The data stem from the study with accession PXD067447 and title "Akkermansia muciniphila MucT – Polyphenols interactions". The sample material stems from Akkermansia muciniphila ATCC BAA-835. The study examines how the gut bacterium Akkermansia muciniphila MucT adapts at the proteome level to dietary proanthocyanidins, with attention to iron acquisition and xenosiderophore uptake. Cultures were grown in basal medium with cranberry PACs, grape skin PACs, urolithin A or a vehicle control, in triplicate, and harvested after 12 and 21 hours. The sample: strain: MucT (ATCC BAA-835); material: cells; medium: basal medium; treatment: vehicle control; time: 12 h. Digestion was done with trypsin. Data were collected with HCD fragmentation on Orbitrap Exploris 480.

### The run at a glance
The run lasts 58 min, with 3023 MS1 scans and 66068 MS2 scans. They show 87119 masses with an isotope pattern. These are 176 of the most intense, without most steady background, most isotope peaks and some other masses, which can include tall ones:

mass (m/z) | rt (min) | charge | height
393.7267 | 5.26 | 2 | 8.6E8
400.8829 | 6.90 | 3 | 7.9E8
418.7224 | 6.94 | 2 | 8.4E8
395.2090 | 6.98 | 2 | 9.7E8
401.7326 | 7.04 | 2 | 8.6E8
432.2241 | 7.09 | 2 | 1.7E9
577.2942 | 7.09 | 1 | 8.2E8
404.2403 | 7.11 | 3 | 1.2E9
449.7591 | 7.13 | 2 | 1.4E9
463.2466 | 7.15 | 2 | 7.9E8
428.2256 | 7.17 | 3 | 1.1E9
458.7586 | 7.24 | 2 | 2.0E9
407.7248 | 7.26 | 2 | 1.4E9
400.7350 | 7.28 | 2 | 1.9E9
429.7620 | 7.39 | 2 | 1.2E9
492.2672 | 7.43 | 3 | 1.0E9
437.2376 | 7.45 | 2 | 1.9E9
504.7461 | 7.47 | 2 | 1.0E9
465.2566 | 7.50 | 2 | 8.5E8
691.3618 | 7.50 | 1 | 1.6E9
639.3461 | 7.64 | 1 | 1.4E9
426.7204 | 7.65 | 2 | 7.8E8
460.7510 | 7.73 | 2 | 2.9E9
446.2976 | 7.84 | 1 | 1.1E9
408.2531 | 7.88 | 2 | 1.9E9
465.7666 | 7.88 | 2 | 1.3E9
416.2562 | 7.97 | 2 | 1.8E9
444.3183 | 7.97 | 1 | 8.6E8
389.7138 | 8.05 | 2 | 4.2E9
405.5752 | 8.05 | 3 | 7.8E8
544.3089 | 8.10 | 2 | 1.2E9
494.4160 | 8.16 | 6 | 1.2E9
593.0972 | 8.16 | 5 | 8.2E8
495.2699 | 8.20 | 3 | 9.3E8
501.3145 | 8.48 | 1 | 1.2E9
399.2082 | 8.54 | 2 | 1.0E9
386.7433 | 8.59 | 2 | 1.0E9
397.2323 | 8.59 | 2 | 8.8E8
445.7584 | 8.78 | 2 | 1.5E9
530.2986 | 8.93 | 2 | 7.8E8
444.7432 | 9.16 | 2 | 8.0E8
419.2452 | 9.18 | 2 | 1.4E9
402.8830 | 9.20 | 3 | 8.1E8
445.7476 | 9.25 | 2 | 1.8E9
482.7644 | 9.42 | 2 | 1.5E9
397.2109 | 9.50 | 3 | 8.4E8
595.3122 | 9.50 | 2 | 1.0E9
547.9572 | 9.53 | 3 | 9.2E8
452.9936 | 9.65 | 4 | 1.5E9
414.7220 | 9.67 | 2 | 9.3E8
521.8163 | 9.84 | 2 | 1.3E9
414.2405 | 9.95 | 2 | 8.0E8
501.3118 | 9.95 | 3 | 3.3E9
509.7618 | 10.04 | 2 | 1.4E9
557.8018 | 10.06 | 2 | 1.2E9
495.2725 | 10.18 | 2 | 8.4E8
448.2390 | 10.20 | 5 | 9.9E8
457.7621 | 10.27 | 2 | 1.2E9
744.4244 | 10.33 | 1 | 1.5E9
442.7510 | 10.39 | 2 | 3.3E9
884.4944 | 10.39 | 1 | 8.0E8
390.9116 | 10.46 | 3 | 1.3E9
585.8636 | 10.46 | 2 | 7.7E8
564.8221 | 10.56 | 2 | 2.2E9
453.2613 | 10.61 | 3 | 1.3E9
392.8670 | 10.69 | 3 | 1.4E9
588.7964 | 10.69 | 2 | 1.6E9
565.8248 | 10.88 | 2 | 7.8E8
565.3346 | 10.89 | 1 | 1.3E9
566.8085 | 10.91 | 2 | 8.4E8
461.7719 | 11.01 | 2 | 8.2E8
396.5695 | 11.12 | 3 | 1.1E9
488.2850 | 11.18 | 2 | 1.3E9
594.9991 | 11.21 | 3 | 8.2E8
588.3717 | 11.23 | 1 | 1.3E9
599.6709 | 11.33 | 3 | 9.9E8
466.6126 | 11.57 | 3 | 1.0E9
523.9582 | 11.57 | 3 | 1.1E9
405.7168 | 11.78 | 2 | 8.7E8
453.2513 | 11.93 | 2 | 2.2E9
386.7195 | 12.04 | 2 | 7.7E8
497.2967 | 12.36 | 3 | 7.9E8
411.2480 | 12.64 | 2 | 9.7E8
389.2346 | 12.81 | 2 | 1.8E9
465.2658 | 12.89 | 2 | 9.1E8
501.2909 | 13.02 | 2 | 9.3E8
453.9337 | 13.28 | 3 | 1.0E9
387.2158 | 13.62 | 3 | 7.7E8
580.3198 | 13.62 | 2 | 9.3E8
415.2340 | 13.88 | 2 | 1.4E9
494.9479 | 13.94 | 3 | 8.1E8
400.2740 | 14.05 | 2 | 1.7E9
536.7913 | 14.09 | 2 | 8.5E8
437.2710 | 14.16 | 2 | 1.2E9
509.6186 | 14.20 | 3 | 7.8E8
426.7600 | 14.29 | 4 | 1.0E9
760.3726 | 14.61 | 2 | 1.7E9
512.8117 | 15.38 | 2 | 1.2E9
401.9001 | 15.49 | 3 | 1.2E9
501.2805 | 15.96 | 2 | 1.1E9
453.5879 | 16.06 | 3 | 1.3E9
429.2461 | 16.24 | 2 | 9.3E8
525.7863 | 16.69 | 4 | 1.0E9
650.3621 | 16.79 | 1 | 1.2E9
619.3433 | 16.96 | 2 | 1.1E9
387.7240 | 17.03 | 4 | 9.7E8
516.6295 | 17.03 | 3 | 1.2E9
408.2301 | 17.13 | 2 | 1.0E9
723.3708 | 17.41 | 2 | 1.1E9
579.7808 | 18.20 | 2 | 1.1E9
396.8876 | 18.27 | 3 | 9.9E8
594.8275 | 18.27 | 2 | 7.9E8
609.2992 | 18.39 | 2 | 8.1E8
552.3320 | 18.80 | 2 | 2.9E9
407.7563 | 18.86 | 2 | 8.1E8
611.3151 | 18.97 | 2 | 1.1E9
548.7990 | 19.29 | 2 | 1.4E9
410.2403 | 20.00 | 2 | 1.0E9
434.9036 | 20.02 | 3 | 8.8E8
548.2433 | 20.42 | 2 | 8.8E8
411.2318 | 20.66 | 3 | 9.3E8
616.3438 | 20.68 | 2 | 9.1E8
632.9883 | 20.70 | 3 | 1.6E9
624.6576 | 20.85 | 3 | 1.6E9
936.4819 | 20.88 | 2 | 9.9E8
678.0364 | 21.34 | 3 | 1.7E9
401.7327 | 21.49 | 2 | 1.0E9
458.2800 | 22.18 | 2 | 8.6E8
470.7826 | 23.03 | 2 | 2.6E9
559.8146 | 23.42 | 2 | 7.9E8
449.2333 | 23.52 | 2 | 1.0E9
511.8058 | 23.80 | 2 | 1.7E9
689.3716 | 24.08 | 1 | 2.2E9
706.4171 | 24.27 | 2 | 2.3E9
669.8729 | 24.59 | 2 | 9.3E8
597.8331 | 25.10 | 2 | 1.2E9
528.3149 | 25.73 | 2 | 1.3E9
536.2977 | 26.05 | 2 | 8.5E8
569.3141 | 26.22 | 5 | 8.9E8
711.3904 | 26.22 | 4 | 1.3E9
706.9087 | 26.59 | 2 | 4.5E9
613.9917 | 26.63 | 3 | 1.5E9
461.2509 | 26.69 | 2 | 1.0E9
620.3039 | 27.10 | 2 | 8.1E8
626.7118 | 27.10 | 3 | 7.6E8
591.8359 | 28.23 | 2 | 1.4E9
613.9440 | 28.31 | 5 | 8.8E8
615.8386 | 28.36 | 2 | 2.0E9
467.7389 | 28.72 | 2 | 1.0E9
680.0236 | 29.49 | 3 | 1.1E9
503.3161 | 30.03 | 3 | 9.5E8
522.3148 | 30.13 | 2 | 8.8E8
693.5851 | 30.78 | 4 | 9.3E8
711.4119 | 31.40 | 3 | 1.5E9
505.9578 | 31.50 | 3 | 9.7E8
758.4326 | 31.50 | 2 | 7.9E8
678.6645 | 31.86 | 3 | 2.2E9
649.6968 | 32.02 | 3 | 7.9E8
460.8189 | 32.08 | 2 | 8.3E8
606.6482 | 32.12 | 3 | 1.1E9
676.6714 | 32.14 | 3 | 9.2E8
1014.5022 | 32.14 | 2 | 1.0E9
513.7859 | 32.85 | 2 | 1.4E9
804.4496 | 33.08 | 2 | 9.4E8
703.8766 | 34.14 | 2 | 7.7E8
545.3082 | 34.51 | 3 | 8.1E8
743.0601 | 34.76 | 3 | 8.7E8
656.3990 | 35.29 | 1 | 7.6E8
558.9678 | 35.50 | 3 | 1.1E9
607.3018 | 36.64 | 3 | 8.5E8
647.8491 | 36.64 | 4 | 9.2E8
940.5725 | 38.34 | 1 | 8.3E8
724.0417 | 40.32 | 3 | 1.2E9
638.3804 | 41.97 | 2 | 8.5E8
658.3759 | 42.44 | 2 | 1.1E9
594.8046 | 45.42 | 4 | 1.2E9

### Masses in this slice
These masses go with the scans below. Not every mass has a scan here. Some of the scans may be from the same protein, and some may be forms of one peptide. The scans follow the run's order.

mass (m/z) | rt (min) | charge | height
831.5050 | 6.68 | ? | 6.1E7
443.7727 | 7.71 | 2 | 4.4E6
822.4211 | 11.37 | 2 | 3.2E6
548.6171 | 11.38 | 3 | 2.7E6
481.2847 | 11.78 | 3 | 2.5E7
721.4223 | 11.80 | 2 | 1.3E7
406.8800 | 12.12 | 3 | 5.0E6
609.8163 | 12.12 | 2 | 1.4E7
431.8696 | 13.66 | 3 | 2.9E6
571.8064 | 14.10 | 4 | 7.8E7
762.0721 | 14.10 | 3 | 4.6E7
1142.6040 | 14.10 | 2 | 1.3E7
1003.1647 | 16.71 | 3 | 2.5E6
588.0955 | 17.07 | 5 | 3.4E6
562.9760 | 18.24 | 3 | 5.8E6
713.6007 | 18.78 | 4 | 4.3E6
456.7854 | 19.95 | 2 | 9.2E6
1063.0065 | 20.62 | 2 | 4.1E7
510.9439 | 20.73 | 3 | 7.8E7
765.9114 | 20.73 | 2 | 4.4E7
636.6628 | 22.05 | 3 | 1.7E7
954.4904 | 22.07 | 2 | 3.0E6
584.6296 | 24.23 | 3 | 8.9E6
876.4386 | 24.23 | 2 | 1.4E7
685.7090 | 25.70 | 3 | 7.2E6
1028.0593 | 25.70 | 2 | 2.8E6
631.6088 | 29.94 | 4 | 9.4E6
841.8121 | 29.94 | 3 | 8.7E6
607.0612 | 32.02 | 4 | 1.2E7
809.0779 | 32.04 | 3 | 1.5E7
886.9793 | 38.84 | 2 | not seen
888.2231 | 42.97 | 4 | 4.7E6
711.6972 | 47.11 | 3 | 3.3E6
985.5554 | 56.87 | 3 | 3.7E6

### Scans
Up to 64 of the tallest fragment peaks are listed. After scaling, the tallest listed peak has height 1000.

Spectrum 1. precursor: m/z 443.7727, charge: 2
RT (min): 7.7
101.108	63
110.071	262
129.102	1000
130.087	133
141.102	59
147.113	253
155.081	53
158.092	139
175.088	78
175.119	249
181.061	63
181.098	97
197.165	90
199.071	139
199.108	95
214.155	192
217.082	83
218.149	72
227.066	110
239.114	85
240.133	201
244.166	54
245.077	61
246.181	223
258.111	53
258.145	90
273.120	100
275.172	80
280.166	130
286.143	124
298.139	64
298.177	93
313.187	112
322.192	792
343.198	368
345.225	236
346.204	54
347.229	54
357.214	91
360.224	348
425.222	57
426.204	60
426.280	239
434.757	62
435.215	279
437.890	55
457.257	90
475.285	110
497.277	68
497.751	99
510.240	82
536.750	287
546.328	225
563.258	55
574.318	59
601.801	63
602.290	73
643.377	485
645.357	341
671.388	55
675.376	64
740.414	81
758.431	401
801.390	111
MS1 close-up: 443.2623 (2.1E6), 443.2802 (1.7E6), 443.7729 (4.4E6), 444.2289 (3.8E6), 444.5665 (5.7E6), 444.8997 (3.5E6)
Likeliest peptide: KLAEVAQK
Estimated confidence: 0.99
Protein: Band 7 protein (Amuc_0578, B2UPD8)
Ion assignments: 101.108 [a1+], 129.102 [y1-H2O+], 130.087 [y1-NH3+], 147.113 [y1+], 258.145 [y2-NH3+], 275.172 [y2+], 298.177 [b6-NH3++], 346.204 [y3+], 574.318 [y5+], 645.357 [y6+], 758.431 [y7+]

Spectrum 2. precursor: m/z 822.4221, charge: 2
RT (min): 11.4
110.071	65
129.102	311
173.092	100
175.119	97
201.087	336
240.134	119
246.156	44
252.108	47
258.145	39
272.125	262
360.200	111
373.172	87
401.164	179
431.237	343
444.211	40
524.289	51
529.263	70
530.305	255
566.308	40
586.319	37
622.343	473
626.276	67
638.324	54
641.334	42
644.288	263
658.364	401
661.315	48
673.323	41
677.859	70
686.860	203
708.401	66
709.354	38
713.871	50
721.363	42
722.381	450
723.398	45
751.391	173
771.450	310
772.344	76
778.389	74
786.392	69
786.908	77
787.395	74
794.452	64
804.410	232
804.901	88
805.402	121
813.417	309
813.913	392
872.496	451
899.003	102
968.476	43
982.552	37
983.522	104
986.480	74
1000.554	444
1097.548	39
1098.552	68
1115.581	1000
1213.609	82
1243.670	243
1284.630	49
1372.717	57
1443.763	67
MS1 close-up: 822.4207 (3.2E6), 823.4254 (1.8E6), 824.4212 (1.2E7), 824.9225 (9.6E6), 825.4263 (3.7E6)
Likeliest peptide: AEAEKDQTIQVANAR
Estimated confidence: 0.99
Protein: Band 7 protein (Amuc_0578, B2UPD8)
Ion assignments: 173.092 [a2+], 175.119 [y1+], 201.087 [b2+], 240.134 [internal EK-H2O], 246.156 [y2+], 258.145 [internal EK], 272.125 [b3+], 360.200 [y3+], 373.172 [a4+], 401.164 [b4+], 431.237 [y4+], 444.211 [internal AEKD], 529.263 [b5+], 530.305 [y5+], 622.343 [y11++], 626.276 [b6-H2O+], 641.334 [y6-NH3+], 644.288 [b6+], 658.364 [y6+], 677.859 [y12-H2O++], 686.860 [y12++], 713.871 [y13-NH3++], 722.381 [y13++], 771.450 [y7+], 772.344 [b7+], 778.389 [y14-NH3++], 786.908 [y14++], 813.417 [precursor-H2O++], 813.913 [precursor-NH3++], 872.496 [y8+], 968.476 [b9-H2O+], 982.552 [y9-H2O+], 983.522 [y9-NH3+], 986.480 [b9+], 1000.554 [y9+], 1098.552 [y10-NH3+], 1115.581 [y10+], 1213.609 [b11+], 1243.670 [y11+], 1372.717 [y12+], 1443.763 [y13+]

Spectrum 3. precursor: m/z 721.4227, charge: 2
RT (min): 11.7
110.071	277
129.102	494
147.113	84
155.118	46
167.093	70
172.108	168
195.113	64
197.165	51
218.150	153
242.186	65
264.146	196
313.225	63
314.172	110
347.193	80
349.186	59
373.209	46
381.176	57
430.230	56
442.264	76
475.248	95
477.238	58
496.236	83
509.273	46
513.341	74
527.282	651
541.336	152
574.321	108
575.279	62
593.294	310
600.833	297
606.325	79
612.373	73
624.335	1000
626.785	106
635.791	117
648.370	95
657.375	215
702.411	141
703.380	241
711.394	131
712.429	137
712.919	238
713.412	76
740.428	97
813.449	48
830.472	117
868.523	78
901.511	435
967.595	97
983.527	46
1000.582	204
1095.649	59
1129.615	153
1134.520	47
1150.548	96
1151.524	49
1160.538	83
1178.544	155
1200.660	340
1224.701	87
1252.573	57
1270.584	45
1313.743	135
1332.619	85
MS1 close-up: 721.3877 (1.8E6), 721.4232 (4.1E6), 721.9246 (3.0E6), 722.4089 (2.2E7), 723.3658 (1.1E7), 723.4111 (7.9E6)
Compared with scan 1, the neutral mass is about 555.30 Da heavier. Recurring here: scan 1's y1+. Moved by the same mass: that scan's y2+ to 830.472 (y7+ here), y3+ to 901.511 (y8+ here), y5+ to 1129.615 (y10+ here), y6+ to 1200.660 (y11+ here), y7+ to 1313.743 (y12+ here).
Likeliest peptide: KLAEVAQKVQEAK
Estimated confidence: 0.99
Protein: Band 7 protein (Amuc_0578, B2UPD8)
Ion assignments: 129.102 [y1-H2O+], 147.113 [y1+], 218.150 [y2+], 242.186 [b2+], 313.225 [b3+], 314.172 [internal LAE], 347.193 [y3+], 442.264 [b4+], 475.248 [y4+], 513.341 [a5+], 541.336 [b5+], 574.321 [y5+], 600.833 [y11++], 612.373 [b6+], 648.370 [b12++], 657.375 [y12++], 702.411 [y6+], 712.919 [precursor-NH3++], 740.428 [b7+], 813.449 [y7-NH3+], 830.472 [y7+], 868.523 [b8+], 901.511 [y8+], 967.595 [b9+], 1000.582 [y9+], 1095.649 [b10+], 1129.615 [y10+], 1200.660 [y11+], 1224.701 [b11+], 1313.743 [y12+]

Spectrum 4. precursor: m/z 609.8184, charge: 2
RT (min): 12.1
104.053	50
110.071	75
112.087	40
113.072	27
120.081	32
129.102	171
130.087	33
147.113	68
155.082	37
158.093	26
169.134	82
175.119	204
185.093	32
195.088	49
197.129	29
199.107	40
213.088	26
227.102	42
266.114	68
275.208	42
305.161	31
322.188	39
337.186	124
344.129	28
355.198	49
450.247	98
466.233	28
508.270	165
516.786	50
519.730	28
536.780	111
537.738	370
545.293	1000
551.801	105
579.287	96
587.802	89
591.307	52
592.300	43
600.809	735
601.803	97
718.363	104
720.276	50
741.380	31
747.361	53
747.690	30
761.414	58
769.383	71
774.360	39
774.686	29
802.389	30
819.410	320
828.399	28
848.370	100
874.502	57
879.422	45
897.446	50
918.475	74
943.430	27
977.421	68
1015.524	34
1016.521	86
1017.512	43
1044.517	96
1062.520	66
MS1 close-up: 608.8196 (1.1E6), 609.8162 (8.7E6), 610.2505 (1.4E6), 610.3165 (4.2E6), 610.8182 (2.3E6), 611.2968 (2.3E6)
Likeliest peptide: EGPVTREQFR
Estimated confidence: 0.99
Protein: Threonylcarbamoyl-AMP synthase (Amuc_0269, B2UMG3)
Ion assignments: 112.087 [Imm-R-NH3], 120.081 [Imm-F], 155.082 [internal GP], 158.093 [y1-NH3+], 169.134 [internal PV-CO], 175.119 [y1+], 197.129 [internal PV], 266.114 [b3-H2O+], 305.161 [y2-NH3+], 322.188 [y2+], 355.198 [internal GPVT], 450.247 [y3+], 466.233 [b5-H2O+], 508.270 [y8-NH3++], 516.786 [y8++], 536.780 [y9-NH3++], 545.293 [y9++], 579.287 [y4+], 600.809 [precursor-H2O++], 718.363 [y5-NH3+], 769.383 [b7+], 819.410 [y6-NH3+], 879.422 [b8-H2O+], 897.446 [b8+], 918.475 [y7-NH3+], 1015.524 [y8-NH3+], 1016.521 [a9+], 1044.517 [b9+]

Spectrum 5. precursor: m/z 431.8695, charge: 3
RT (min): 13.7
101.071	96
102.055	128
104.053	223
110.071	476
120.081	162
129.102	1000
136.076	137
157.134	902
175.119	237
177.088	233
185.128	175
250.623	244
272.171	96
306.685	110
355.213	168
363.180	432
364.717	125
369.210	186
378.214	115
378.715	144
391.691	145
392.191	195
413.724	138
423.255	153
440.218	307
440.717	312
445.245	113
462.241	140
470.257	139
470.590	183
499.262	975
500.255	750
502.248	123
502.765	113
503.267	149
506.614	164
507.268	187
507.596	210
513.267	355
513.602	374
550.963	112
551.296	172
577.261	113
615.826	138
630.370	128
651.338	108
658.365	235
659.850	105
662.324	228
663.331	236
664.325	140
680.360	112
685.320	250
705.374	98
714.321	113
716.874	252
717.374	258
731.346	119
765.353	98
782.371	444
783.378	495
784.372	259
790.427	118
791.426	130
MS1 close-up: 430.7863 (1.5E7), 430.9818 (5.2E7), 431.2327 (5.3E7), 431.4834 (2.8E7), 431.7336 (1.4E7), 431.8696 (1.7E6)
Likeliest peptide: KAEGEGMEMVGR
Estimated confidence: 0.60
Protein: Band 7 protein (Amuc_0578, B2UPD8), if the peptide is right
Ion assignments: 102.055 [Imm-E], 104.053 [Imm-M], 175.119 [y1+], 462.241 [y4+]

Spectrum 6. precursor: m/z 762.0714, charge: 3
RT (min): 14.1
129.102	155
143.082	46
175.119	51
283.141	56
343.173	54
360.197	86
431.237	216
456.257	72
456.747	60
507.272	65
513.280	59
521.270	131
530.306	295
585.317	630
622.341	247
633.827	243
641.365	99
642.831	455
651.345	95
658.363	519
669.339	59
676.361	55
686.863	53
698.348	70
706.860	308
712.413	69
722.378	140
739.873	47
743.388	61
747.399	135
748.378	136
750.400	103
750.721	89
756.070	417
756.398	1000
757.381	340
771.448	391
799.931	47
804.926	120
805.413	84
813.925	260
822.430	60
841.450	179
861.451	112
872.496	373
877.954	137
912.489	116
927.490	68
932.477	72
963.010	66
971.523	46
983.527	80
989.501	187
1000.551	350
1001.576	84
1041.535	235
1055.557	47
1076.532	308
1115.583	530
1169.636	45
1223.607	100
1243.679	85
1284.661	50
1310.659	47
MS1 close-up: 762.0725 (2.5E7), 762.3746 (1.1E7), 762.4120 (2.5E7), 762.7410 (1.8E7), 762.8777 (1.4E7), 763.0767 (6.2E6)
Against scan 2, this peptide measures about 640.36 Da heavier. The peaks in common include that scan's y7+, y8+, y9+, y10+, y11+, y11++, y12++ and y13++. Shifted by that mass: scan 2's b2+ to 841.450 (b8+ here), b3+ to 912.489 (b9+ here), b4+ to 1041.535 (b10+ here), b5+ to 1169.636 (b11+ here), b6+ to 1284.661 (b12+ here).
Likeliest peptide: RGEIGKAEAEKDQTIQVANAR
Estimated confidence: 0.99
Protein: Band 7 protein (Amuc_0578, B2UPD8)
Ion assignments: 175.119 [y1+], 343.173 [b3+], 360.197 [y3+], 431.237 [y4+], 456.257 [b4+], 456.747 [b9++], 513.280 [b5+], 521.270 [b10++], 530.306 [y5+], 585.317 [b11++], 622.341 [y11++], 633.827 [b12-H2O++], 642.831 [b12++], 658.363 [y6+], 686.863 [y12++], 698.348 [b13-NH3++], 706.860 [b13++], 712.413 [b7+], 722.378 [y13++], 748.378 [b14-H2O++], 756.070 [precursor-H2O+++], 756.398 [precursor-NH3+++], 757.381 [b14++], 771.448 [y7+], 804.926 [b15-H2O++], 805.413 [b15-NH3++], 813.925 [b15++], 822.430 [y15++], 841.450 [b8+], 872.496 [y8+], 877.954 [b16++], 912.489 [b9+], 927.490 [b17++], 963.010 [b18++], 971.523 [y18++], 983.527 [y9-NH3+], 1000.551 [y9+], 1041.535 [b10+], 1055.557 [b20++], 1115.583 [y10+], 1169.636 [b11+], 1243.679 [y11+], 1284.661 [b12+]
Probably mixed in: AAASFSGANATNNTVK/2 at m/z 762.38, with 143.082 [b2+], 676.361 [y6+], 747.399 [y7+], 932.477 [y9+], 989.501 [y10+], 1076.532 [y11+], 1223.607 [y12+]

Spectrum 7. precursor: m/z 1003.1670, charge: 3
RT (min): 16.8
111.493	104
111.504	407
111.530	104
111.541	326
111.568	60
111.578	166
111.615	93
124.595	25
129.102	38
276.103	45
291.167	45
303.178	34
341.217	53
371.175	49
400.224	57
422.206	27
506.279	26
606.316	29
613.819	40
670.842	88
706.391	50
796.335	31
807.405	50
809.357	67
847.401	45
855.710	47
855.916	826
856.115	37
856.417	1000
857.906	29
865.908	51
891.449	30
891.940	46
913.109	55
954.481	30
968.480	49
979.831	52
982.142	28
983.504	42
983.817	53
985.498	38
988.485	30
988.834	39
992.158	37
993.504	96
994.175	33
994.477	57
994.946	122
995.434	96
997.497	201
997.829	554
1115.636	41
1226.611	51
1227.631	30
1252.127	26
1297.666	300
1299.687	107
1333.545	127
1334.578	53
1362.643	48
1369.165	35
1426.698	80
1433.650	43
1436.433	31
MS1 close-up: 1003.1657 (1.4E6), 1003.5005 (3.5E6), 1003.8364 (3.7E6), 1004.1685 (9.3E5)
Likeliest peptide: RKPSC[Propionamide]RPVSEESPADAPGQLTSHYAPR
Estimated confidence: 0.35
Protein: Threonylcarbamoyl-AMP synthase (Amuc_0269, B2UMG3), if the peptide is right
Ion assignments: 400.224 [b6++], 506.279 [y4+], 606.316 [b10++], 613.819 [y11++], 670.842 [b11++], 847.401 [b15-NH3++], 855.916 [b15++], 856.417 [b15++ isotope], 891.449 [b16++], 968.480 [b18++], 997.497 [precursor-NH3+++], 997.829 [precursor-NH3+++ isotope], 1226.611 [y11+], 1297.666 [y12+]

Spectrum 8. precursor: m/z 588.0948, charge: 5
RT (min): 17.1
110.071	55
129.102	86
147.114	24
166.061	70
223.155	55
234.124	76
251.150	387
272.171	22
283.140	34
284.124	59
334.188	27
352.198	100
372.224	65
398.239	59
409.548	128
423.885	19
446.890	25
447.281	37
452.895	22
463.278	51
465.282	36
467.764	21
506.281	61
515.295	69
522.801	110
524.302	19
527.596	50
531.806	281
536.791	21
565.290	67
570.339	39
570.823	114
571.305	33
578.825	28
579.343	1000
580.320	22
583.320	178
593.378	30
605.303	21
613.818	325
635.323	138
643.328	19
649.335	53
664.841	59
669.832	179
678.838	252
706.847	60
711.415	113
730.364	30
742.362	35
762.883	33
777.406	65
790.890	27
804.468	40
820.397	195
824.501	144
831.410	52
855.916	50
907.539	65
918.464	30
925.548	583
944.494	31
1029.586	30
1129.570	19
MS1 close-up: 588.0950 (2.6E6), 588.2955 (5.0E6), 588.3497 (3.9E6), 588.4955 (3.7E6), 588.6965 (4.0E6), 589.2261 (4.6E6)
Likeliest peptide: RKPSCRPVSEESPADAPGQLTSHYAPR
Estimated confidence: 0.99
Protein: Threonylcarbamoyl-AMP synthase (Amuc_0269, B2UMG3)
Ion assignments: 110.071 [Imm-H], 272.171 [y2+], 283.140 [internal PGQ], 284.124 [internal PAD], 409.548 [y11+++], 423.885 [b11+++], 452.895 [b12+++], 527.596 [y15+++], 565.290 [y10++], 605.303 [y11-NH3++], 613.818 [y11++], 635.323 [b11++], 643.328 [y5+], 649.335 [y12++], 669.832 [b12-H2O++], 678.838 [b12++], 706.847 [y13++], 730.364 [y6+], 742.362 [y14++], 762.883 [b14++], 790.890 [y15++], 820.397 [b15++], 831.410 [y7+], 855.916 [b16++], 944.494 [y8+], 1129.570 [y10+]

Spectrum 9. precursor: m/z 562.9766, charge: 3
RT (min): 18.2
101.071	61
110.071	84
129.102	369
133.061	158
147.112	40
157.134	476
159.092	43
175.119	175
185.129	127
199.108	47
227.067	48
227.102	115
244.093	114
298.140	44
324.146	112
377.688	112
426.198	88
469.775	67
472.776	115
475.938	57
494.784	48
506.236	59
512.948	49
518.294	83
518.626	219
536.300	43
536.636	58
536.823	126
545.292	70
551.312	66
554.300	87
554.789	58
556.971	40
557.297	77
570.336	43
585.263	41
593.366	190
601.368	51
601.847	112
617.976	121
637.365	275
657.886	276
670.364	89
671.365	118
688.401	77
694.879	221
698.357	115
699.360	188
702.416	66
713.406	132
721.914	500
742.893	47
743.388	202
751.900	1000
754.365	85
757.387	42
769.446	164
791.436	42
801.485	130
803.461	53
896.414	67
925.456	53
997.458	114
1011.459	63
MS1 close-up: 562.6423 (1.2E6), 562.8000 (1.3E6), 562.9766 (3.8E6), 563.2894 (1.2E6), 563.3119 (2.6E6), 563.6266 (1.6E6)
Likeliest peptide: AINDATIKVAEETRR
Estimated confidence: 0.99
Protein: Band 7 protein (Amuc_0578, B2UPD8)
Ion assignments: 157.134 [a2+], 175.119 [y1+], 185.129 [b2+], 494.784 [y8++], 556.971 [precursor-H2O+++], 557.297 [precursor-NH3+++], 601.847 [y10++], 637.365 [y11++], 694.879 [y12++], 742.893 [y13-H2O++], 751.900 [y13++]
Probably mixed in: MRHSLEMTTAIQAAK/3 at m/z 563.29, with 147.112 [y1+], 601.368 [y6+], 702.416 [y7+], 754.365 [b6+], 803.461 [y8+]

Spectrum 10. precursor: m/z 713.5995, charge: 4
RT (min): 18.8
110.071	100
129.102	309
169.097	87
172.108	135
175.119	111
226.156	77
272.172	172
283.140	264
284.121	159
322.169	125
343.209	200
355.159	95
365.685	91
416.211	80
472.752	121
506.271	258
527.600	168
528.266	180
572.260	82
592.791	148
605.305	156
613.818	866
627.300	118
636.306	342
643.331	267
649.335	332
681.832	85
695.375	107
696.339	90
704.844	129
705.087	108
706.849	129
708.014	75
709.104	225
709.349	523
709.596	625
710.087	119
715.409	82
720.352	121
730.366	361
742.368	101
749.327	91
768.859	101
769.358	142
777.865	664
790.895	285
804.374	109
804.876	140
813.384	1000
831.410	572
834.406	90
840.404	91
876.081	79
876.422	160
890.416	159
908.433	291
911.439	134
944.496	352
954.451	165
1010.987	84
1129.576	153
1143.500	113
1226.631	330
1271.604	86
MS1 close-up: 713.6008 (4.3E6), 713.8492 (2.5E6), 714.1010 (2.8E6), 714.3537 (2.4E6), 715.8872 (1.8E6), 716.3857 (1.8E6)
Compared with scan 8, this peptide measures about 85.07 Da lighter. Shared peaks include that scan's y8+, y10+, y11++, y12++, y13++, y14++, y15++ and y15+++. Shifted by that mass, divided by the ion's charge: that scan's b11++ to 592.791 (b10++ here), b12++ to 636.306 (b11++ here), b14++ to 720.352 (b13++ here), b15++ to 777.865 (b14++ here), b16++ to 813.384 (b15++ here).
Likeliest peptide: KPSC[Propionamide]RPVSEESPADAPGQLTSHYAPR
Estimated confidence: 0.65
Protein: Threonylcarbamoyl-AMP synthase (Amuc_0269, B2UMG3), if the peptide is right
Ion assignments: 110.071 [Imm-H], 169.097 [internal PA], 172.108 [y3++], 175.119 [y1+], 226.156 [b2+], 272.172 [y2+], 283.140 [internal PGQ], 322.169 [b5++], 343.209 [y3+], 355.159 [internal PADA], 365.685 [y6++], 416.211 [y7++], 472.752 [y8++], 506.271 [y4+], 527.600 [y15+++], 528.266 [b9++], 592.791 [b10++], 605.305 [y11-NH3++], 613.818 [y11++], 627.300 [b11-H2O++], 636.306 [b11++], 643.331 [b5+], 649.335 [y12++], 706.849 [y13++], 708.014 [b20+++], 709.104 [precursor-H2O++++], 709.349 [precursor-NH3++++], 709.596 [precursor-NH3++++ isotope], 720.352 [b13++], 730.366 [y6+], 742.368 [y14++], 768.859 [b14-H2O++], 769.358 [b14-NH3++], 777.865 [b14++], 790.895 [y15++], 804.374 [b15-H2O++], 804.876 [b15-NH3++], 813.384 [b15++], 831.410 [y7+], 834.406 [y16++], 876.081 [y24+++], 876.422 [y24+++ isotope], 890.416 [b17++], 908.433 [y25+++], 944.496 [y8+], 954.451 [b18++], 1010.987 [b19++], 1129.576 [y10+], 1226.631 [y11+], 1271.604 [b11+]

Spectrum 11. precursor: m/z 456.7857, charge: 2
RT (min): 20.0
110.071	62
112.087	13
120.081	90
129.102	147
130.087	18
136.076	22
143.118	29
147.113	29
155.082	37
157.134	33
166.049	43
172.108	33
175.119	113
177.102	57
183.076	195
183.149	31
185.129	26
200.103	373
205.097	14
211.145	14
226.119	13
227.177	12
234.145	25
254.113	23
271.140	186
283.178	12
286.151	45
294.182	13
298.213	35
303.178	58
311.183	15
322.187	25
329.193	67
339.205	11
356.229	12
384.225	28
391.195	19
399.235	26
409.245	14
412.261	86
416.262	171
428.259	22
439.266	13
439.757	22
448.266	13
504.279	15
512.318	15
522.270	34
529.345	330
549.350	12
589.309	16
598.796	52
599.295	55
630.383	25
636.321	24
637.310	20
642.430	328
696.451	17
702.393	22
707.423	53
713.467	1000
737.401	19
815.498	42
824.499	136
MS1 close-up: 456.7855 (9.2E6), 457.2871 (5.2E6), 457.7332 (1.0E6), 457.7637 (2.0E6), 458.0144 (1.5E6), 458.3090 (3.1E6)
Likeliest peptide: AQALLIQR
Estimated confidence: 0.99
Protein: Band 7 protein (Amuc_0578, B2UPD8)
Ion assignments: 112.087 [Imm-R-NH3], 157.134 [internal AL-CO], 172.108 [a2+], 175.119 [y1+], 183.076 [b2-NH3+], 185.129 [internal AL], 200.103 [b2+], 227.177 [internal LL], 254.113 [b3-NH3+], 271.140 [b3+], 286.151 [y2-NH3+], 298.213 [internal ALL], 303.178 [y2+], 356.229 [a4+], 384.225 [b4+], 399.235 [y3-NH3+], 416.262 [y3+], 512.318 [y4-NH3+], 529.345 [y4+], 642.430 [y5+], 713.467 [y6+], 824.499 [y7-NH3+]

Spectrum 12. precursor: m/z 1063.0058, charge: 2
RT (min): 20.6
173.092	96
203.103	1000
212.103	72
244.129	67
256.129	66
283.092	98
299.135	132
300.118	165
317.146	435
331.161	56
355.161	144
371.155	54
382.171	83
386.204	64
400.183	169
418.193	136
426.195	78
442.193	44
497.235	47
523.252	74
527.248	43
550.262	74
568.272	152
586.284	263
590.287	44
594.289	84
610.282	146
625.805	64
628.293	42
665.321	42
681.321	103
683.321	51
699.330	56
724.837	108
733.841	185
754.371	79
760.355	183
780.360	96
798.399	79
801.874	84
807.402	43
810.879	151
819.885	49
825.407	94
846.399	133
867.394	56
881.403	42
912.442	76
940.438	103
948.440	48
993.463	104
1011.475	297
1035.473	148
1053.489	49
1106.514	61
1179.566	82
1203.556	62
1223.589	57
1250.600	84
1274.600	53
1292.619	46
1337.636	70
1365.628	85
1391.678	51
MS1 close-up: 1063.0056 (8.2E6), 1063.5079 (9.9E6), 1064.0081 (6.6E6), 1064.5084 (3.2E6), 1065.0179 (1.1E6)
Likeliest peptide: TAASSPAPAADAPAADTATAVNPS
Estimated confidence: 0.99
Protein: Band 7 protein (Amuc_0578, B2UPD8)
Ion assignments: 173.092 [b2+], 203.103 [y2+], 212.103 [internal NP], 244.129 [b3+], 256.129 [internal SPA], 299.135 [y3-H2O+], 300.118 [y3-NH3+], 317.146 [y3+], 331.161 [b4+], 355.161 [internal PAAD], 386.204 [internal TAVN], 400.183 [b5-H2O+], 418.193 [b5+], 426.195 [internal PAADA], 497.235 [b6-H2O+], 523.252 [internal PAPAAD], 527.248 [internal PAADTA], 568.272 [b7-H2O+], 586.284 [b7+], 665.321 [b8-H2O+], 754.371 [b9+], 807.402 [b10-H2O+], 825.407 [b10+], 912.442 [a11+], 940.438 [b11+], 993.463 [b12-H2O+], 1011.475 [b12+], 1179.566 [b14+], 1250.600 [b15+], 1337.636 [a16+], 1365.628 [b16+]

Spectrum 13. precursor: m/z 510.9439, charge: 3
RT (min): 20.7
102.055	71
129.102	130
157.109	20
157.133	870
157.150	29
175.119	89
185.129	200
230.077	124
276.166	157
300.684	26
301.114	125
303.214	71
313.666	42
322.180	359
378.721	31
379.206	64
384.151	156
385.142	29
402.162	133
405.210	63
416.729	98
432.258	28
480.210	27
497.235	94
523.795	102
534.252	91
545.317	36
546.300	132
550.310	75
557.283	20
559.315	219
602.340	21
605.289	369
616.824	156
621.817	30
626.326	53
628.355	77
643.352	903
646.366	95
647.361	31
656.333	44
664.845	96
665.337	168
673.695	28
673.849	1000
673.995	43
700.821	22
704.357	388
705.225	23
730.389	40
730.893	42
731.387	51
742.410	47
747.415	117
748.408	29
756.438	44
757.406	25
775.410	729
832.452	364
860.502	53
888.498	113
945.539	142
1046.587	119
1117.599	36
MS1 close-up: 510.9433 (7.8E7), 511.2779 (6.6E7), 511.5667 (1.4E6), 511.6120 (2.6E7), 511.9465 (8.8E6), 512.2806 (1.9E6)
Against scan 9, this peptide measures about 156.10 Da lighter. Recurring here: that scan's b2+ and y1+. Shifted by that mass, divided by the ion's charge: that scan's y8++ to 416.729 (y7++ here), y10++ to 523.795 (y9++ here), y11++ to 559.315 (y10++ here), y12++ to 616.824 (y11++ here), y13++ to 673.849 (y12++ here).
Likeliest peptide: AINDATIKVAEETR
Estimated confidence: 0.99
Protein: Band 7 protein (Amuc_0578, B2UPD8)
Ion assignments: 102.055 [Imm-E], 157.109 [y1-H2O+], 157.133 [a2+], 175.119 [y1+], 185.129 [b2+], 230.077 [internal ND], 276.166 [y2+], 301.114 [internal NDA], 402.162 [internal NDAT], 405.210 [y3+], 416.729 [y7++], 523.795 [y9++], 534.252 [y4+], 550.310 [y10-H2O++], 559.315 [y10++], 605.289 [y5+], 616.824 [y11++], 664.845 [y12-H2O++], 665.337 [y12-NH3++], 673.849 [y12++], 704.357 [y6+], 730.389 [y13++], 730.893 [y13++ isotope], 832.452 [y7+], 945.539 [y8+], 1046.587 [y9+]
Probably mixed in: ARLFGTEIPNEKR/3 at m/z 510.95, with 303.214 [y2+], 432.258 [y3+], 545.317 [b5+], 546.300 [y4+], 643.352 [y5+], 646.366 [b6+], 756.438 [y6+], 775.410 [b7+], 888.498 [b8+]

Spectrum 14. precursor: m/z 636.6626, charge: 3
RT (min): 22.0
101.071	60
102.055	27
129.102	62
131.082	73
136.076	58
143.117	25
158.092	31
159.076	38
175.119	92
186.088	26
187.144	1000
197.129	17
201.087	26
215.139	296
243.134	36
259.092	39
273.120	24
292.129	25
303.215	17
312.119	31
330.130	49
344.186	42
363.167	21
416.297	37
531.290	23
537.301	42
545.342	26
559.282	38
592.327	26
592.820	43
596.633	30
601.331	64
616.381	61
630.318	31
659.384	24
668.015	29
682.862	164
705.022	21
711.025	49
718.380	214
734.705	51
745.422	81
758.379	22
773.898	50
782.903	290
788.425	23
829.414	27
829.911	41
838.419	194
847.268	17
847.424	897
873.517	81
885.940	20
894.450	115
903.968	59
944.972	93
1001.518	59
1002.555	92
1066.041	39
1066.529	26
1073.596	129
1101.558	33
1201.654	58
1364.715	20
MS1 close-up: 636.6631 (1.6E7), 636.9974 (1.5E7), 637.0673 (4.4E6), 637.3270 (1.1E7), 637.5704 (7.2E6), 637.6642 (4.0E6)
Likeliest peptide: TLEEAYQAEKEAELKR
Estimated confidence: 0.99
Protein: Band 7 protein (Amuc_0578, B2UPD8)
Ion assignments: 101.071 [Imm-Q], 102.055 [Imm-E], 136.076 [Imm-Y], 158.092 [y1-NH3+], 175.119 [y1+], 187.144 [a2+], 197.129 [b2-H2O+], 201.087 [internal EA], 215.139 [b2+], 243.134 [internal LE], 259.092 [internal EE], 292.129 [internal YQ], 303.215 [y2+], 312.119 [internal EEA-H2O], 330.130 [internal EEA], 344.186 [b3+], 363.167 [internal AYQ], 416.297 [y3+], 537.301 [y9++], 545.342 [y4+], 592.327 [y10-H2O++], 592.820 [y10-NH3++], 601.331 [y10++], 616.381 [y5+], 682.862 [y11++], 718.380 [y12++], 745.422 [y6+], 773.898 [y13-H2O++], 782.903 [y13++], 838.419 [y14-H2O++], 847.424 [y14++], 873.517 [y7+], 903.968 [y15++], 1002.555 [y8+], 1073.596 [y9+], 1201.654 [y10+], 1364.715 [y11+]
Probably mixed in: SANAAEITPSRSSNEELEKELNR/4 at m/z 637.07, with 159.076 [b2+], 273.120 [b3+], 531.290 [y4+], 659.384 [y5+], 788.425 [y6+]

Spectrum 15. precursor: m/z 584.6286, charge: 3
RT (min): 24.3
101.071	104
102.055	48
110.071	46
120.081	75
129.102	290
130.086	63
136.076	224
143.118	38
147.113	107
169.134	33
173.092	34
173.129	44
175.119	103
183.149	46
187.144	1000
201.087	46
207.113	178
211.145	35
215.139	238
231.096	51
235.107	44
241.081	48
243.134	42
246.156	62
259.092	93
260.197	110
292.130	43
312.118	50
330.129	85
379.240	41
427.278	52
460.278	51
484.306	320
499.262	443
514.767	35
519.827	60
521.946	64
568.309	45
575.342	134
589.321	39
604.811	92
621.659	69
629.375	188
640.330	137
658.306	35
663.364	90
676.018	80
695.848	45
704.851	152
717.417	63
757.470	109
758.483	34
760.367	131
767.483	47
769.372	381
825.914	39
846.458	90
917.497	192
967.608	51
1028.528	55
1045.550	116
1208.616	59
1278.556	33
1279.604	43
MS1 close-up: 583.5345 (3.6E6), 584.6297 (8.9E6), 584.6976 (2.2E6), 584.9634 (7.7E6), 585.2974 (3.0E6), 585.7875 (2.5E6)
Compared with scan 14, this peptide measures about 156.10 Da lighter. Shared peaks include scan 14's b2+. Moved by the same mass: that scan's y2+ to 147.113 (y1+ here), y3+ to 260.197 (y2+ here), y5+ to 460.278 (y4+ here), y6+ to 589.321 (y5+ here), y7+ to 717.417 (y6+ here).
Likeliest peptide: TLEEAYQAEKEAELK
Estimated confidence: 0.99
Protein: Band 7 protein (Amuc_0578, B2UPD8)
Ion assignments: 101.071 [Imm-Q], 102.055 [Imm-E], 129.102 [y1-H2O+], 130.086 [y1-NH3+], 136.076 [Imm-Y], 147.113 [y1+], 173.092 [internal EA-CO], 187.144 [a2+], 201.087 [internal EA], 207.113 [internal AY-CO], 215.139 [b2+], 231.096 [internal EE-CO], 235.107 [internal AY], 241.081 [internal EE-H2O], 243.134 [internal LE], 259.092 [internal EE], 260.197 [y2+], 292.130 [internal YQ], 312.118 [internal EEA-H2O], 330.129 [internal EEA], 460.278 [y4+], 514.767 [y9-NH3++], 589.321 [y5+], 604.811 [y10++], 640.330 [y11++], 695.848 [y12-H2O++], 704.851 [y12++], 717.417 [y6+], 760.367 [y13-H2O++], 769.372 [y13++], 825.914 [y14++], 846.458 [y7+], 917.497 [y8+], 1028.528 [y9-NH3+], 1045.550 [y9+], 1208.616 [y10+]

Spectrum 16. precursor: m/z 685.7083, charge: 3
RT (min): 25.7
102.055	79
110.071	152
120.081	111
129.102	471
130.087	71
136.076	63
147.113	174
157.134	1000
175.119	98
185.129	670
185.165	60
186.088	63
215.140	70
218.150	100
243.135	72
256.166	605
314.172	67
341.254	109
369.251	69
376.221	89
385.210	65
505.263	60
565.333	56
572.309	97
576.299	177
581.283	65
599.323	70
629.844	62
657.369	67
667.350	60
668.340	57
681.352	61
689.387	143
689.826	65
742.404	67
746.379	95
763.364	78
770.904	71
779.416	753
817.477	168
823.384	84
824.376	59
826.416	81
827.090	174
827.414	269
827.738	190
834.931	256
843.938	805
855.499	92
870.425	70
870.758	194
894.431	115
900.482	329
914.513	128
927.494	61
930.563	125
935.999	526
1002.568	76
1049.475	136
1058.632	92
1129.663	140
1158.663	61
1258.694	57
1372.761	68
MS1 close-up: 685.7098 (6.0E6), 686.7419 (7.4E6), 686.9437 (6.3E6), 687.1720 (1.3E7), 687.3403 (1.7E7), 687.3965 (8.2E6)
Likeliest peptide: AIAIEGQNEAQIKIAESAAK
Estimated confidence: 0.99
Protein: Band 7 protein (Amuc_0578, B2UPD8)
Ion assignments: 102.055 [Imm-E], 129.102 [y1-H2O+], 130.087 [y1-NH3+], 147.113 [y1+], 157.134 [a2+], 185.129 [b2+], 186.088 [internal GQ], 215.140 [internal IE-CO], 218.150 [y2+], 243.135 [internal IE], 256.166 [b3+], 314.172 [internal AIE], 341.254 [a4+], 369.251 [b4+], 376.221 [y4+], 505.263 [y5+], 565.333 [y11++], 576.299 [y6+], 689.387 [y7+], 770.904 [y15-NH3++], 779.416 [y15++], 817.477 [y8+], 834.931 [y16-H2O++], 843.938 [y16++], 900.482 [y17++], 927.494 [y18-NH3++], 930.563 [y9+], 935.999 [y18++], 1058.632 [y10+], 1129.663 [y11+], 1258.694 [y12+], 1372.761 [y13+]

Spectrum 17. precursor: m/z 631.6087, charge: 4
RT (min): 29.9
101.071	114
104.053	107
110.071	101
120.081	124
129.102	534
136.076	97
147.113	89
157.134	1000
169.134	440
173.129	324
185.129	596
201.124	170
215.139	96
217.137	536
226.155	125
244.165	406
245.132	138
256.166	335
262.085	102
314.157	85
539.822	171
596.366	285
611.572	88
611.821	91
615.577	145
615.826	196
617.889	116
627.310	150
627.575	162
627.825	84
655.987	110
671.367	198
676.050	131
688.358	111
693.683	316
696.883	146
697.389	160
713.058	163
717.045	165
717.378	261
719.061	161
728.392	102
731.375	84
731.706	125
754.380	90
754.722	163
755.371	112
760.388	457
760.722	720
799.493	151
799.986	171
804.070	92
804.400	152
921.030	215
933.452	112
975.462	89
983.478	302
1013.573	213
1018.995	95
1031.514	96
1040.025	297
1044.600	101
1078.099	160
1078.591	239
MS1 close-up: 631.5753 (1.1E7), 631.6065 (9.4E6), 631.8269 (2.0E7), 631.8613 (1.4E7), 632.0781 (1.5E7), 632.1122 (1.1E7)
Against scan 16, the neutral mass is about 468.30 Da heavier. The peaks in common include that scan's b2+, b3+ and y1+. Shifted by that mass, divided by the ion's charge: scan 16's y6+ to 1044.600 (y10+ here), y11++ to 799.493 (y15++ here), y15++ to 1013.573 (y19++ here), y16++ to 1078.099 (y20++ here).
Likeliest peptide: AIAIEGQNEAQIKIAESAAKLQVK
Estimated confidence: 0.90
Protein: Band 7 protein (Amuc_0578, B2UPD8)
Ion assignments: 101.071 [Imm-Q], 129.102 [y1-H2O+], 147.113 [y1+], 157.134 [a2+], 185.129 [b2+], 244.165 [y4++], 256.166 [b3+], 676.050 [y19+++], 719.061 [y20+++], 799.493 [y15++], 921.030 [y17++], 1013.573 [y19++], 1044.600 [y10+], 1078.099 [y20++]

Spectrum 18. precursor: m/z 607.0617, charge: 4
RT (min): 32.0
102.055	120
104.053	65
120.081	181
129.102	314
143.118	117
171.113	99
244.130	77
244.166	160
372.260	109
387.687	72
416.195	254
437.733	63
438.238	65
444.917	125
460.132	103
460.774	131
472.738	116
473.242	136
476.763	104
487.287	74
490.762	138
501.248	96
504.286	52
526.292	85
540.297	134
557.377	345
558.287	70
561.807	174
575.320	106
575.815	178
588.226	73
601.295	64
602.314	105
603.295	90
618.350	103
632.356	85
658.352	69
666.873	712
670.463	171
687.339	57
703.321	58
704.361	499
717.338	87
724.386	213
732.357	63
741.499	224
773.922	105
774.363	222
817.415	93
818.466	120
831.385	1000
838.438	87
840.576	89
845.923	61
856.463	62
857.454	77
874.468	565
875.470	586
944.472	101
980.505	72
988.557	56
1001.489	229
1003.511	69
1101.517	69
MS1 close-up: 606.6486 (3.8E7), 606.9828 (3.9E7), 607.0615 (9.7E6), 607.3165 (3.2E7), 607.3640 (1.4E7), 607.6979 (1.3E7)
Likeliest peptide: MQTELFEVDPLSDNRKLYAR
Estimated confidence: 0.90
Protein: Threonylcarbamoyl-AMP synthase (Amuc_0269, B2UMG3)
Ion assignments: 102.055 [Imm-E], 104.053 [Imm-M], 120.081 [Imm-F], 444.917 [y11+++], 460.774 [y7++], 561.807 [y9++], 618.350 [y10++], 658.352 [y11-NH3++], 666.873 [y11++], 724.386 [y12++], 773.922 [y13++], 838.438 [y14++]
Probably mixed in: KDIFAELGLGGDDDKPK/3 at m/z 606.65, with 244.130 [b2+], 244.166 [y2+], 372.260 [y3+], 487.287 [y4+], 575.320 [b5+], 602.314 [y5+], 704.361 [b6+], 717.338 [y6+], 774.363 [y7+], 831.385 [y8+], 874.468 [b8+], 944.472 [y9+], 1001.489 [y10+]

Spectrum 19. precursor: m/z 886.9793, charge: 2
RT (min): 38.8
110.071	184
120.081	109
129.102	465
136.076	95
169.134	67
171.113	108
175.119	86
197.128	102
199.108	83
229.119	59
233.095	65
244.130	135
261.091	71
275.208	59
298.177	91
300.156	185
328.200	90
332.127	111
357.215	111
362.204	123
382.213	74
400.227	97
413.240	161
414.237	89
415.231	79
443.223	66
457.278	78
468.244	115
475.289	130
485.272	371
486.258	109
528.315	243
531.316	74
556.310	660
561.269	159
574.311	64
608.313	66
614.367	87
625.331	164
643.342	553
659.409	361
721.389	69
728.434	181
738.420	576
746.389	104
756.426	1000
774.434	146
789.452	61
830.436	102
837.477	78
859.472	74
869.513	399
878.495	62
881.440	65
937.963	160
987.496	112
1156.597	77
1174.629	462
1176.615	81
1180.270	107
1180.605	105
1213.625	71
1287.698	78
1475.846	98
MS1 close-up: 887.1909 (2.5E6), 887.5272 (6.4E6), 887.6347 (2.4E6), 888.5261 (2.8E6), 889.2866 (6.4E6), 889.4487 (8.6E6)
Likeliest peptide: SVGLELPAFLGKPMEGK
Estimated confidence: 0.90
Protein: Band 7 protein (Amuc_0578, B2UPD8)
Ion assignments: 120.081 [Imm-F], 129.102 [y1-H2O+], 244.130 [b3+], 300.156 [internal GLE], 357.215 [b4+], 413.240 [internal GLEL], 468.244 [b5-H2O+], 486.258 [b5+], 561.269 [y5+], 614.367 [internal PAFLGK], 746.389 [y7+], 756.426 [y14-H2O++], 859.472 [y8+], 1174.629 [y11+], 1287.698 [y12+]

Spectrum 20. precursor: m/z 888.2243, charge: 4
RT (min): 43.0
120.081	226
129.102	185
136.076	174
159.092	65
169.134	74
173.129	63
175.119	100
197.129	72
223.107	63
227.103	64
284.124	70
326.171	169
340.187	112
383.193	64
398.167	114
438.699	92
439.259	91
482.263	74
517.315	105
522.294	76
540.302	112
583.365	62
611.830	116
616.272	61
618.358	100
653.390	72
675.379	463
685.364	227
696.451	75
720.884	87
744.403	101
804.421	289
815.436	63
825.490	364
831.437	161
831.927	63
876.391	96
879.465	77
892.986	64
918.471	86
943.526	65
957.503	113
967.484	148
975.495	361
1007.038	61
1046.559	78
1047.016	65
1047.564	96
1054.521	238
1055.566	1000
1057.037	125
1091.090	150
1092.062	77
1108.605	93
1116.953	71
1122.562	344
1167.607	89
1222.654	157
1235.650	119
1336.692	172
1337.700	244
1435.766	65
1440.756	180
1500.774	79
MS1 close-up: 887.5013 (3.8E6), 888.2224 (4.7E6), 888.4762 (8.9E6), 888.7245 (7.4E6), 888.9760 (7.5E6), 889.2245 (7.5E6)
Likeliest peptide: KPMLLLEPGENFAPVEGVKYGLLSYEGTSALAR
Estimated confidence: 0.99
Protein: Threonylcarbamoyl-AMP synthase (Amuc_0269, B2UMG3)
Ion assignments: 120.081 [Imm-F], 136.076 [Imm-Y], 169.134 [internal PV-CO], 175.119 [y1+], 197.129 [internal PV], 227.103 [internal EP], 284.124 [internal EPG], 326.171 [internal PVE], 383.193 [internal PVEG], 398.167 [internal PGEN], 482.263 [internal PVEGV], 517.315 [y5+], 583.365 [b5+], 611.830 [b11++], 616.272 [internal PGENFA], 618.358 [y6+], 675.379 [y7+], 685.364 [b12++], 696.451 [b6+], 720.884 [b13++], 804.421 [y8+], 825.490 [b7+], 892.986 [y17++], 957.503 [y18++], 967.484 [y9+], 1007.038 [y19++], 1046.559 [y20-H2O++], 1054.521 [y10+], 1055.566 [y20++], 1091.090 [y21++], 1108.605 [b10+], 1167.607 [y11+], 1222.654 [b11+], 1337.700 [y13+], 1440.756 [b13+], 1500.774 [y14+]
Probably mixed in: LPEVTLFGSSPELMVR/2 at m/z 887.98, with 340.187 [b3+], 439.259 [b4+], 540.302 [b5+], 653.390 [b6+], 744.403 [y6+], 831.437 [y7+], 918.471 [y8+], 975.495 [y9+], 1122.562 [y10+], 1235.650 [y11+], 1336.692 [y12+], 1435.766 [y13+]

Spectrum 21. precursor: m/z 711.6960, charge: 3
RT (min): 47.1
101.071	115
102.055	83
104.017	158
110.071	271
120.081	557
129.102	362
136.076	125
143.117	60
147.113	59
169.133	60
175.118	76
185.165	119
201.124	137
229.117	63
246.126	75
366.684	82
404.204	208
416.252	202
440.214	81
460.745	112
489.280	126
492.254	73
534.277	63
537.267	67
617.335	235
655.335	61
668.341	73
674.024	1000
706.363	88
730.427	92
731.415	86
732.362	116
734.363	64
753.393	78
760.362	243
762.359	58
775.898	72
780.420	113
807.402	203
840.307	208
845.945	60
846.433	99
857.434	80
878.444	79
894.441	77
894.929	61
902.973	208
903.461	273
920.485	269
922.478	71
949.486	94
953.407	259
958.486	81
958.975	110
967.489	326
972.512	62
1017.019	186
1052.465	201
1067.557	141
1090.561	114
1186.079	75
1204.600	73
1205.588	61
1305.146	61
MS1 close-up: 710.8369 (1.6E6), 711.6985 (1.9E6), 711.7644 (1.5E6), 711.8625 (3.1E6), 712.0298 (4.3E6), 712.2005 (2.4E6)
Likeliest peptide: not identified

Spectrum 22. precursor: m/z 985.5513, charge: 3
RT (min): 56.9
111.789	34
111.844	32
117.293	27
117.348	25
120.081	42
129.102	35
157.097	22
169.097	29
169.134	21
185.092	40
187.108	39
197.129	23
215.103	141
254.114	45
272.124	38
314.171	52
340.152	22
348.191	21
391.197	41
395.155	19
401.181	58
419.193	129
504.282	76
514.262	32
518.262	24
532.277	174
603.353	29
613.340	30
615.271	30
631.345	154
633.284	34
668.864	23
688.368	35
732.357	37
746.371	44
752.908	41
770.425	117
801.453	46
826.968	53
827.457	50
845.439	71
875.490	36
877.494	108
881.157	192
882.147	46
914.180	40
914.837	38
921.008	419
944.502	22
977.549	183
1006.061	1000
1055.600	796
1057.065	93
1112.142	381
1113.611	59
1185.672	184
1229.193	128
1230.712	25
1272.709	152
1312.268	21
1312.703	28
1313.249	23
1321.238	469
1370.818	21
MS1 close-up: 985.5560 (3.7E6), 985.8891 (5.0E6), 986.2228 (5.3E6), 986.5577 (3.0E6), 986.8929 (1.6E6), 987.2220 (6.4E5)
Likeliest peptide: VDVPSSFIVGISTLPEIMQNAAARLLGR
Estimated confidence: 0.90
Protein: Band 7 protein (Amuc_0578, B2UPD8)
Ion assignments: 120.081 [Imm-F], 129.102 [internal VG-CO], 157.097 [internal VG], 169.134 [internal VP-CO], 185.092 [internal PS], 187.108 [a2+], 197.129 [internal VP], 215.103 [b2+], 254.114 [internal PSS-H2O], 272.124 [internal PSS], 314.171 [b3+], 348.191 [internal SFI], 419.193 [internal PSSF], 532.277 [internal PSSFI], 631.345 [internal PSSFIV], 732.357 [b7+], 770.425 [y14++], 826.968 [y15++], 845.439 [b8+], 877.494 [y16++], 881.157 [y25+++], 914.180 [y26+++], 921.008 [y17++], 944.502 [b9+], 977.549 [y18++], 1006.061 [y19++], 1055.600 [y20++], 1112.142 [y21++], 1185.672 [y22++], 1229.193 [y23++], 1272.709 [y24++], 1321.238 [y25++]

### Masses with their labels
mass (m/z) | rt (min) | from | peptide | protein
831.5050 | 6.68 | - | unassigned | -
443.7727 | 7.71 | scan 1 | KLAEVAQK | Band 7 protein (B2UPD8)
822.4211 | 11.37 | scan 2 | AEAEKDQTIQVANAR | Band 7 protein (B2UPD8)
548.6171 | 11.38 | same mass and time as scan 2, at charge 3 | AEAEKDQTIQVANAR | Band 7 protein (B2UPD8)
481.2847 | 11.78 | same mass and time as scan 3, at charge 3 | KLAEVAQKVQEAK | Band 7 protein (B2UPD8)
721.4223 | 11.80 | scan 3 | KLAEVAQKVQEAK | Band 7 protein (B2UPD8)
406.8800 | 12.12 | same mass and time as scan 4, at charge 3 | EGPVTREQFR | Threonylcarbamoyl-AMP synthase (B2UMG3)
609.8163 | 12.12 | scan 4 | EGPVTREQFR | Threonylcarbamoyl-AMP synthase (B2UMG3)
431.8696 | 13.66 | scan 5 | KAEGEGMEMVGR (uncertain) | Band 7 protein (B2UPD8), if the peptide is right
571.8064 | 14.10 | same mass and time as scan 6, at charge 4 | RGEIGKAEAEKDQTIQVANAR | Band 7 protein (B2UPD8)
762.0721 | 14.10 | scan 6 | RGEIGKAEAEKDQTIQVANAR | Band 7 protein (B2UPD8)
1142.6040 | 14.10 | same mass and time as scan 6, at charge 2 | RGEIGKAEAEKDQTIQVANAR | Band 7 protein (B2UPD8)
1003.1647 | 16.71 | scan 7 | RKPSC[Propionamide]RPVSEESPADAPGQLTSHYAPR (only a guess) | Threonylcarbamoyl-AMP synthase (B2UMG3), if the peptide is right
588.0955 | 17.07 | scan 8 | RKPSCRPVSEESPADAPGQLTSHYAPR | Threonylcarbamoyl-AMP synthase (B2UMG3)
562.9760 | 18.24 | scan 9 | AINDATIKVAEETRR | Band 7 protein (B2UPD8)
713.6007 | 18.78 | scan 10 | KPSC[Propionamide]RPVSEESPADAPGQLTSHYAPR (uncertain) | Threonylcarbamoyl-AMP synthase (B2UMG3), if the peptide is right
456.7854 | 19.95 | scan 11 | AQALLIQR | Band 7 protein (B2UPD8)
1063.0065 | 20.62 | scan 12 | TAASSPAPAADAPAADTATAVNPS | Band 7 protein (B2UPD8)
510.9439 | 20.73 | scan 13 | AINDATIKVAEETR | Band 7 protein (B2UPD8)
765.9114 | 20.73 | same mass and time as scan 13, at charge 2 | AINDATIKVAEETR | Band 7 protein (B2UPD8)
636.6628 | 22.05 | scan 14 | TLEEAYQAEKEAELKR | Band 7 protein (B2UPD8)
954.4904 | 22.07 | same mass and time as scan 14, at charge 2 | TLEEAYQAEKEAELKR | Band 7 protein (B2UPD8)
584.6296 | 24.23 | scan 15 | TLEEAYQAEKEAELK | Band 7 protein (B2UPD8)
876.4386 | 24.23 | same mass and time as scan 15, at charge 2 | TLEEAYQAEKEAELK | Band 7 protein (B2UPD8)
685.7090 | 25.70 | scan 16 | AIAIEGQNEAQIKIAESAAK | Band 7 protein (B2UPD8)
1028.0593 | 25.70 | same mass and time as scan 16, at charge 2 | AIAIEGQNEAQIKIAESAAK | Band 7 protein (B2UPD8)
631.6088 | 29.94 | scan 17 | AIAIEGQNEAQIKIAESAAKLQVK | Band 7 protein (B2UPD8)
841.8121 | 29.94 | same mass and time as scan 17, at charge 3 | AIAIEGQNEAQIKIAESAAKLQVK | Band 7 protein (B2UPD8)
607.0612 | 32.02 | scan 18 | MQTELFEVDPLSDNRKLYAR | Threonylcarbamoyl-AMP synthase (B2UMG3)
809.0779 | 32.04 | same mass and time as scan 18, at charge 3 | MQTELFEVDPLSDNRKLYAR | Threonylcarbamoyl-AMP synthase (B2UMG3)
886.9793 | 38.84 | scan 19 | SVGLELPAFLGKPMEGK | Band 7 protein (B2UPD8)
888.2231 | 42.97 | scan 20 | KPMLLLEPGENFAPVEGVKYGLLSYEGTSALAR | Threonylcarbamoyl-AMP synthase (B2UMG3)
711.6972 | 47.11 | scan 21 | unassigned | -
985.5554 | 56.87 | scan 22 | VDVPSSFIVGISTLPEIMQNAAARLLGR | Band 7 protein (B2UPD8)

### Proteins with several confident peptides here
- Scans 1, 2, 3, 6, 9, 11, 12, 13, 14, 15, 16, 17, 19 and 22: 14 peptides of Band 7 protein (Amuc_0578, B2UPD8). These scans cover residues 88-115, 196-254, 260-288, 330-337 and 460-500 of its 500 residues. Scan 5 may belong here too.
- Scans 4, 8, 18 and 20: 4 peptides of Threonylcarbamoyl-AMP synthase (Amuc_0269, B2UMG3). These scans cover residues 1-20, 206-215 and 223-282 of its 348 residues. Scans 7 and 10 may belong here too.